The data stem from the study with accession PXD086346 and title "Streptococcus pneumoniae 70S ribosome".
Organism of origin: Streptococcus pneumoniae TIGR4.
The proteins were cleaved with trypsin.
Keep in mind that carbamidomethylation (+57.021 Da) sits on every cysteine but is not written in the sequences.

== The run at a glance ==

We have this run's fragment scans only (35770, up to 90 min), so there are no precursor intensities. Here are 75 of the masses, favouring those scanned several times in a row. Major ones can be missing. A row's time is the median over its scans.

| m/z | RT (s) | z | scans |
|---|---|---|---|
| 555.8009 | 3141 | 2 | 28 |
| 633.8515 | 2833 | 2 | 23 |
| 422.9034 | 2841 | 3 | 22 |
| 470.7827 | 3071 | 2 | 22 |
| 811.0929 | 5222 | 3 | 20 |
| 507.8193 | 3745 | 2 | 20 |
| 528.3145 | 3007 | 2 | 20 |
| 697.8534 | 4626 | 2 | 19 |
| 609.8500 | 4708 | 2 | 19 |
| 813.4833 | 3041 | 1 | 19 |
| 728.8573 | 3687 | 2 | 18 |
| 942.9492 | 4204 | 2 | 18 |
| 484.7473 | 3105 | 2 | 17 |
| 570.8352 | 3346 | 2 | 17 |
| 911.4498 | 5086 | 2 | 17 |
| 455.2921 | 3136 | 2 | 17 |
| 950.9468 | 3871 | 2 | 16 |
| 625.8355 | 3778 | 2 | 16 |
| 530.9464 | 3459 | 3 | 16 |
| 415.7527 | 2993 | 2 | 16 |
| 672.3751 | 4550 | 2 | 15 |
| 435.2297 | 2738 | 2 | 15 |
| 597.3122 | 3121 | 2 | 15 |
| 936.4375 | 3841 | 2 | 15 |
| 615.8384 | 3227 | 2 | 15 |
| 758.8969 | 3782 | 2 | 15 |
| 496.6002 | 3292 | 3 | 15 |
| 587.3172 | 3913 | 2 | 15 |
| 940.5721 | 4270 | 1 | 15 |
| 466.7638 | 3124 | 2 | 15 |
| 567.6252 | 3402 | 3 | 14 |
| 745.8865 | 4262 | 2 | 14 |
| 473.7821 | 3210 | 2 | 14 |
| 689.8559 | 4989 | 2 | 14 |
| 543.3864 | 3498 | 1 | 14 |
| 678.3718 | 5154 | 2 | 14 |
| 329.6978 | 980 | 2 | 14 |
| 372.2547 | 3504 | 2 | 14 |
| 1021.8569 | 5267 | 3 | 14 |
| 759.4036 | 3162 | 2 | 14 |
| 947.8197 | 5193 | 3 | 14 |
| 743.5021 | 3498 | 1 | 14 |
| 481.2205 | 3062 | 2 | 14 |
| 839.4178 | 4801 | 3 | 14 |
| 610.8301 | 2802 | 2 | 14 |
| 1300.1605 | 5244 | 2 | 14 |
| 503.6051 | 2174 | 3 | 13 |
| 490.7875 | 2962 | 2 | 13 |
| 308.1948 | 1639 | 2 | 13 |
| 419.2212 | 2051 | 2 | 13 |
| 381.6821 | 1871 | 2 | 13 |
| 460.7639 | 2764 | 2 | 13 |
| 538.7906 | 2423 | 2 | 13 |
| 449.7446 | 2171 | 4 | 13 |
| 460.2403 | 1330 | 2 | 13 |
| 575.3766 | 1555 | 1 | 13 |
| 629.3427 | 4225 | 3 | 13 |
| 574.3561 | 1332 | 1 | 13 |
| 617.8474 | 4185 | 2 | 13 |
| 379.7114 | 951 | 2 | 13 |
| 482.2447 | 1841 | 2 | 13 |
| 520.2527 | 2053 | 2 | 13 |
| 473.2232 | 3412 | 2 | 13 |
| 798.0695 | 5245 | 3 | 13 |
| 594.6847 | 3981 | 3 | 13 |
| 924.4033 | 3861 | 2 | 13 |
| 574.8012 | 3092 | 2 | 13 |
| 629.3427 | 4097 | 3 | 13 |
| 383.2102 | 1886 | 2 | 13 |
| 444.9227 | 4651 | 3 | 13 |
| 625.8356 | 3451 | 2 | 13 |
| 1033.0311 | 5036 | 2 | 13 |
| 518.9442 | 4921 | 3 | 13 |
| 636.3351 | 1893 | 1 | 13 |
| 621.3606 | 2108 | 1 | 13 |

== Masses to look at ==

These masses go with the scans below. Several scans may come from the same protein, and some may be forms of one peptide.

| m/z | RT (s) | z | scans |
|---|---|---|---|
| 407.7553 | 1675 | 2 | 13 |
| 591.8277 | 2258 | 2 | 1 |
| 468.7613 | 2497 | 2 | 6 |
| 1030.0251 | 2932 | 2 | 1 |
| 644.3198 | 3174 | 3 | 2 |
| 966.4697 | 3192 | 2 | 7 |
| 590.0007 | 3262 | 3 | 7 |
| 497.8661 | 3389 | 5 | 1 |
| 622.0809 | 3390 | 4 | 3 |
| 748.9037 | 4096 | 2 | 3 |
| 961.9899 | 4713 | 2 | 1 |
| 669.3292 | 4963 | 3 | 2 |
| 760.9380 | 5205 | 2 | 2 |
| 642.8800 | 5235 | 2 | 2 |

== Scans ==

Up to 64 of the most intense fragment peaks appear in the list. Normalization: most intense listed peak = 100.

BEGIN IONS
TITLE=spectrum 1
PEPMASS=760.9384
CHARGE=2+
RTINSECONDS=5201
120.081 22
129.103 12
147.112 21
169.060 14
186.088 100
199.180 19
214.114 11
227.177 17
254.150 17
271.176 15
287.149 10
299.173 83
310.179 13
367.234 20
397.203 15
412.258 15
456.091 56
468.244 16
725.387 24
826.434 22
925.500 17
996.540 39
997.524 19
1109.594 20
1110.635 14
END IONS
Top hit: ANILLAVTGSIASYK (confidence 99%)
From: Phosphopantothenoylcysteine decarboxylase (SP_1231, A0A0H2UQD2)
Marked peaks:
mz,ion
129.103,y1-18
147.112,y1
169.060,b2-17
186.088,b2
199.180,internal IL-28
227.177,internal IL
271.176,a3
299.173,b3
310.179,y2
397.203,y3
412.258,b4
468.244,y4
725.387,y7
826.434,y8
925.500,y9
996.540,y10

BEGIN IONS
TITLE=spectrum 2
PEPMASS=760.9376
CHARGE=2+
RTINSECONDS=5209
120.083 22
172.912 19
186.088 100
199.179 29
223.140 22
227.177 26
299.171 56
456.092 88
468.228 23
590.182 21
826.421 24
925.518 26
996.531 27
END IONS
Same precursor as scan 1 and at about the same time. Shared peaks include scan 1's b2, b3, y8 and y10.
Top hit: ANILLAVTGSIASYK (confidence 90%)
From: Phosphopantothenoylcysteine decarboxylase (SP_1231, A0A0H2UQD2)
Marked peaks:
mz,ion
186.088,b2
199.179,internal IL-28
227.177,internal IL
299.171,b3
826.421,y8
996.531,y10

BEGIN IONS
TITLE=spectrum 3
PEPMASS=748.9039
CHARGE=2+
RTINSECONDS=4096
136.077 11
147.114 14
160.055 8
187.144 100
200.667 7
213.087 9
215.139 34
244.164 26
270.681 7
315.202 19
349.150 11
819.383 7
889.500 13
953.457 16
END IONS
Top hit: TLETYGYQLIAPK (confidence 90%)
From: Phosphopantothenoylcysteine decarboxylase (SP_1231, A0A0H2UQD2)
Marked peaks:
mz,ion
136.077,imm(Y)
147.114,y1
187.144,a2
215.139,b2
244.164,y2
315.202,y3
349.150,internal GYQ
889.500,y8

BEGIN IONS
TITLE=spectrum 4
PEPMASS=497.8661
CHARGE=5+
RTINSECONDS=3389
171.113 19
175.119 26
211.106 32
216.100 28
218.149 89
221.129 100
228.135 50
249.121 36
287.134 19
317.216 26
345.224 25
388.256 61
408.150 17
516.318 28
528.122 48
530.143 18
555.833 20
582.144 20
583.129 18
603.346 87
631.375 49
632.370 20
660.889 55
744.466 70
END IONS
Top hit: AVEM(ox)DRFDGKPLINRPVADGIR (confidence 60%)
From: PTS system, fructose specific IIABC components (SP_0877, A0A0H2UPH7), if the peptide is right
Marked peaks:
mz,ion
171.113,b2
175.119,y1
345.224,y3
660.889,y12^2+

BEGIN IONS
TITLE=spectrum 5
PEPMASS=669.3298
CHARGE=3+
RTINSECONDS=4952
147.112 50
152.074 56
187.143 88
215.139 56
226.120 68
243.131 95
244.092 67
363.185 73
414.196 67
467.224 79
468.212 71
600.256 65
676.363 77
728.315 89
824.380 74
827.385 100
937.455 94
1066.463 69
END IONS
Top hit: (+26)-QATSADQVIELFDQASEK (confidence 90%)
From: PTS system, fructose specific IIABC components (SP_0877, A0A0H2UPH7)
Marked peaks:
mz,ion
147.112,y1
215.139,internal IE-28
226.120,b2
243.131,internal IE
244.092,internal DQ
363.185,y3
414.196,b4
467.224,b5-18
468.212,b5-17
600.256,b6
728.315,b7
824.380,y7
827.385,b8
937.455,y8

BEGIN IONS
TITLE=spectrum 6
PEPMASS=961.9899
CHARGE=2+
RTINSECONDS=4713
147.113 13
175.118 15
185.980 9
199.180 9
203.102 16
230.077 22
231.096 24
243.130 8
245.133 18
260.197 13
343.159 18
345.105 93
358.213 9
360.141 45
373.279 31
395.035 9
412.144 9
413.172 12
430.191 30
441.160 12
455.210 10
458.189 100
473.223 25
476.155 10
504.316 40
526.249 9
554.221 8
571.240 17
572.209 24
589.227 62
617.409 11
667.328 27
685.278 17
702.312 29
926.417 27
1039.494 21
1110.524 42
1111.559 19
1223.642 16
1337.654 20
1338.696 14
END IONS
Top hit: TEELINLALSGDTEVYR (confidence 99%)
From: PTS system, fructose specific IIABC components (SP_0877, A0A0H2UPH7)
Marked peaks:
mz,ion
175.118,y1
203.102,a2
231.096,b2
360.141,b3
455.210,b4-18
473.223,b4
667.328,y5
926.417,y8
1039.494,y9
1110.524,y10
1223.642,y11
1337.654,y12

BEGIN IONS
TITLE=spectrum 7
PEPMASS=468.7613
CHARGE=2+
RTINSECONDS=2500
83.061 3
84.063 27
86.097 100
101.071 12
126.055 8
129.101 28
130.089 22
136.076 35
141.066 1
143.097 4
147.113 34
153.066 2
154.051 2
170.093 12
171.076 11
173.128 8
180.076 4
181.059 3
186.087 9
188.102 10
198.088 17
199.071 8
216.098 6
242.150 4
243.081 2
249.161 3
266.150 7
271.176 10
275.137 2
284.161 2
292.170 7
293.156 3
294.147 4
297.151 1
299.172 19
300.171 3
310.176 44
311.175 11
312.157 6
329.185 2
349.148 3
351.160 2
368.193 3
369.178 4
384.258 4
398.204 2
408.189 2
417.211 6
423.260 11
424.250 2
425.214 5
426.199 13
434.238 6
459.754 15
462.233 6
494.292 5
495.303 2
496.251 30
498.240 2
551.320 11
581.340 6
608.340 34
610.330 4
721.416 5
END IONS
Top hit: QSLGGALYK (confidence 99%)
From: PTS system, fructose specific IIABC components (SP_0877, A0A0H2UPH7)
Marked peaks:
mz,ion
86.097,imm(L/I)
101.071,a1
129.101,y1-18
130.089,y1-17
136.076,imm(Y)
147.113,y1
186.087,internal GGA
188.102,a2
198.088,b2-18
199.071,b2-17
216.098,b2
242.150,internal GAL
299.172,internal LGGA
310.176,y2
311.175,b3-18
312.157,b3-17
329.185,b3
368.193,b4-18
369.178,b4-17
423.260,y3
425.214,b5-18
426.199,b5-17
459.754,parent-18^2+
494.292,y4
496.251,b6-18
551.320,y5
608.340,y6

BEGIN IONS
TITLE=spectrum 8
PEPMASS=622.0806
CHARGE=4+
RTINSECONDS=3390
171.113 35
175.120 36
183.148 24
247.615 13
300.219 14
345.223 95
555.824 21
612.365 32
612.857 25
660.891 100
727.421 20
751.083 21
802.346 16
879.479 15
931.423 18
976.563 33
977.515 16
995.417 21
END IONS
Top hit: AVEM(ox)DRFDGKPLINRPVADGIR (confidence 90%)
From: PTS system, fructose specific IIABC components (SP_0877, A0A0H2UPH7)
Marked peaks:
mz,ion
171.113,b2
175.120,y1
345.223,y3
555.824,y10^2+
612.365,y11^2+
660.891,y12^2+

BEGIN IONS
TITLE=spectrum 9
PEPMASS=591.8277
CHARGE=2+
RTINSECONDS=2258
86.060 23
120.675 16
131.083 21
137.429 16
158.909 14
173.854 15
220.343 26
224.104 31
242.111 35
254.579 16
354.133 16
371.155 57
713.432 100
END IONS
Top hit: no reliable match

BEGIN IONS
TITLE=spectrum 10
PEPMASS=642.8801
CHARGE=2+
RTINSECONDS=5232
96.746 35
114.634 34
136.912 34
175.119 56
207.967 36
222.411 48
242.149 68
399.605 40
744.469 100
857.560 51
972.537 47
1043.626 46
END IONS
Top hit: GALADLTIILER (confidence 90%)
From: Phosphopantothenoylcysteine decarboxylase (SP_1231, A0A0H2UQD2)
Marked peaks:
mz,ion
175.119,y1
242.149,b3
744.469,y6
857.560,y7
1043.626,y9

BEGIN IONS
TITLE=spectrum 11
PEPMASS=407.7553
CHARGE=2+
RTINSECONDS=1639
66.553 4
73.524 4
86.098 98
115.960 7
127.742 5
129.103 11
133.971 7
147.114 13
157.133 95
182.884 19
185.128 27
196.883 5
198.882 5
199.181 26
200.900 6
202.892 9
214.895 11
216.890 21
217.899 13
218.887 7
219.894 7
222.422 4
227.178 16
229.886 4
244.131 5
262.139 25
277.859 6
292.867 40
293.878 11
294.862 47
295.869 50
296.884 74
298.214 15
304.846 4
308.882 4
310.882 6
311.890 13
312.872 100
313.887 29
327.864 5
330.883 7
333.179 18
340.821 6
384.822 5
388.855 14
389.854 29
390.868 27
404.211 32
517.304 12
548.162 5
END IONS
Top hit: AIIIAADK (confidence 99%)
From: PTS system, fructose specific IIABC components (SP_0877, A0A0H2UPH7)
Marked peaks:
mz,ion
86.098,imm(L/I)
129.103,y1-18
147.114,y1
157.133,a2
185.128,b2
244.131,y2-18
262.139,y2
298.214,b3
333.179,y3
404.211,y4
517.304,y5

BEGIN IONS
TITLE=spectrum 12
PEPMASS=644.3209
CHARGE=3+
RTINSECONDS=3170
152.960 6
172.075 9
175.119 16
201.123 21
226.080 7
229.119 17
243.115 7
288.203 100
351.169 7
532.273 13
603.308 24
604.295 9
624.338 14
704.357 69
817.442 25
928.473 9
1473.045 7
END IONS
Top hit: VETNGASGVGNQLTAEDIR (confidence 90%)
From: PTS system, fructose specific IIABC components (SP_0877, A0A0H2UPH7)
Marked peaks:
mz,ion
175.119,y1
201.123,a2
229.119,b2
288.203,y2
532.273,y4
603.308,y5
704.357,y6
817.442,y7
928.473,y8-17

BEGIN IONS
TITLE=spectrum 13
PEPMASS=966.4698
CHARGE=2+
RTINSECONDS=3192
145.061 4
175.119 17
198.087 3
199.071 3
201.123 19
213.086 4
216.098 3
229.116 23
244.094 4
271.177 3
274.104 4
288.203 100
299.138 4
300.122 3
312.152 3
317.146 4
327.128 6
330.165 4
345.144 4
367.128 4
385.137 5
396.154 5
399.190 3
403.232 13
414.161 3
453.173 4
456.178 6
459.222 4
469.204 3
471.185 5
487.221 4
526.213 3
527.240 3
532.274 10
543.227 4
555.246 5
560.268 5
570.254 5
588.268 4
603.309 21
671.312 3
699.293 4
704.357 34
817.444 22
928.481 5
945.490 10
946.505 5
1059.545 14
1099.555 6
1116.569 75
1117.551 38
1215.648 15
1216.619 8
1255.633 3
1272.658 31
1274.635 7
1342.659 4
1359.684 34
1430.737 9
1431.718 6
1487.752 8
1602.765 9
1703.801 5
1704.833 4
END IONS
Relative to scan 12, this peptide measures about 0.98 Da heavier. The peaks in common include scan 12's b2, y1, y2, y4, y5, y6 and y7.
Top hit: VETN(deam)GASGVGNQLTAEDIR (confidence 99%)
From: PTS system, fructose specific IIABC components (SP_0877, A0A0H2UPH7)
Marked peaks:
mz,ion
145.061,internal SG
175.119,y1
198.087,internal GAS-18
201.123,a2
216.098,internal GAS
229.116,b2
244.094,internal N(deam)GA
271.177,y2-17
274.104,internal TN(deam)G
288.203,y2
312.152,b3-18
330.165,b3
345.144,internal TN(deam)GA
403.232,y3
532.274,y4
555.246,b6-18
603.309,y5
699.293,b8-18
704.357,y6
817.444,y7
928.481,y8-17
945.490,y8
1059.545,y9
1099.555,y10-17
1116.569,y10
1215.648,y11
1255.633,y12-17
1272.658,y12
1342.659,y13-17
1359.684,y13
1430.737,y14
1487.752,y15
1602.765,y16
1703.801,y17

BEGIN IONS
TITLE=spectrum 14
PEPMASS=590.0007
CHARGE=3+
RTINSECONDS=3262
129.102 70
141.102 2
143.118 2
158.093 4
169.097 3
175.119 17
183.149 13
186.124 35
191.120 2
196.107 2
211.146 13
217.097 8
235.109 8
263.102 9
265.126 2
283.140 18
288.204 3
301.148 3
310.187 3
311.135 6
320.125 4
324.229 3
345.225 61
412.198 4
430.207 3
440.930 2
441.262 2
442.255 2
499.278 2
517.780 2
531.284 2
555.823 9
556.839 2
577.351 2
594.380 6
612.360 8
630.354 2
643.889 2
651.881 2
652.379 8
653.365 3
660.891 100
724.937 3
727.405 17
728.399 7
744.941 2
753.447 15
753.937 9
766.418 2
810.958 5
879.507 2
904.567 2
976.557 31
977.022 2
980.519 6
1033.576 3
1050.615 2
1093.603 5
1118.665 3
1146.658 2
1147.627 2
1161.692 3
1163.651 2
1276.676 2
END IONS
Against scan 8, the neutral mass is about 717.31 Da lighter. Shared peaks include scan 8's y1, y3, y10^2+, y11^2+ and y12^2+.
Top hit: FDGKPLINRPVADGIR (confidence 99%)
From: PTS system, fructose specific IIABC components (SP_0877, A0A0H2UPH7)
Marked peaks:
mz,ion
158.093,y1-17
175.119,y1
183.149,internal PL-28
186.124,internal GK
211.146,internal PL
235.109,a2
263.102,b2
288.204,y2
301.148,internal DGK
320.125,b3
324.229,internal PLI
345.225,y3
430.207,b4-18
442.255,y8^2+
499.278,y9^2+
531.284,y5
555.823,y10^2+
612.360,y11^2+
630.354,y6
651.881,y12-18^2+
652.379,y12-17^2+
660.891,y12^2+
724.937,y13^2+
727.405,y7
744.941,y14-17^2+
753.447,y14^2+
810.958,y15^2+
980.519,y9-17
1093.603,y10-17

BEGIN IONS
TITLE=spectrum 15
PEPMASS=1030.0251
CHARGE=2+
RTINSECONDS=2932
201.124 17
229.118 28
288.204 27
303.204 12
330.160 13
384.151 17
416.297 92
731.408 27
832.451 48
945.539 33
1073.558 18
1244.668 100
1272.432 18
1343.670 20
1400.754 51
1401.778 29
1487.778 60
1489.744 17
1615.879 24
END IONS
Relative to scan 12, the neutral mass is about 128.09 Da heavier. The peaks in common include scan 12's b2. Moved by the same mass: scan 12's y2 to 416.297 (y3 here), y5 to 731.408 (y6 here), y6 to 832.451 (y7 here), y7 to 945.539 (y8 here).
Top hit: VETNGASGVGNQLTAEDIRK (confidence 90%)
From: PTS system, fructose specific IIABC components (SP_0877, A0A0H2UPH7)
Marked peaks:
mz,ion
201.124,a2
229.118,b2
330.160,b3
416.297,y3
731.408,y6
832.451,y7
945.539,y8
1244.668,y11
1400.754,y13
1487.778,y14

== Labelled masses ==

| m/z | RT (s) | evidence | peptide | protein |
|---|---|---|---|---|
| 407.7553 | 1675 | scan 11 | AIIIAADK | PTS system, fructose specific IIABC components (A0A0H2UPH7) |
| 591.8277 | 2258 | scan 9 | unknown | - |
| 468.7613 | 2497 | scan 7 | QSLGGALYK | PTS system, fructose specific IIABC components (A0A0H2UPH7) |
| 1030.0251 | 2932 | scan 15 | VETNGASGVGNQLTAEDIRK | PTS system, fructose specific IIABC components (A0A0H2UPH7) |
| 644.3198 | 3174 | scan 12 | VETNGASGVGNQLTAEDIR | PTS system, fructose specific IIABC components (A0A0H2UPH7) |
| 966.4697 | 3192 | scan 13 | VETN(deam)GASGVGNQLTAEDIR | PTS system, fructose specific IIABC components (A0A0H2UPH7) |
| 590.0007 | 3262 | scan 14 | FDGKPLINRPVADGIR | PTS system, fructose specific IIABC components (A0A0H2UPH7) |
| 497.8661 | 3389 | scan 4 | AVEM(ox)DRFDGKPLINRPVADGIR (uncertain) | PTS system, fructose specific IIABC components (A0A0H2UPH7), if the peptide is right |
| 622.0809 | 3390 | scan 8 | AVEM(ox)DRFDGKPLINRPVADGIR | PTS system, fructose specific IIABC components (A0A0H2UPH7) |
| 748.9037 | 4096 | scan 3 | TLETYGYQLIAPK | Phosphopantothenoylcysteine decarboxylase (A0A0H2UQD2) |
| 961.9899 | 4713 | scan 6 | TEELINLALSGDTEVYR | PTS system, fructose specific IIABC components (A0A0H2UPH7) |
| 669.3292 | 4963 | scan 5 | (+26)-QATSADQVIELFDQASEK | PTS system, fructose specific IIABC components (A0A0H2UPH7) |
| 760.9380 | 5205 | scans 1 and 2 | ANILLAVTGSIASYK | Phosphopantothenoylcysteine decarboxylase (A0A0H2UQD2) |
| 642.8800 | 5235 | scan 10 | GALADLTIILER | Phosphopantothenoylcysteine decarboxylase (A0A0H2UQD2) |

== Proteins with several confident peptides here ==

- Scans 1, 2, 3 and 10: 3 peptides of Phosphopantothenoylcysteine decarboxylase (SP_1231, A0A0H2UQD2). These scans cover residues 2-16, 138-150 and 162-173 of its 183 residues.
- Scans 5, 6, 7, 8, 11, 12, 13, 14 and 15: 8 peptides of PTS system, fructose specific IIABC components (SP_0877, A0A0H2UPH7). These scans cover residues 135-152, 201-220, 223-252, 254-270 and 285-293 of its 650 residues. Scan 4 may belong here too.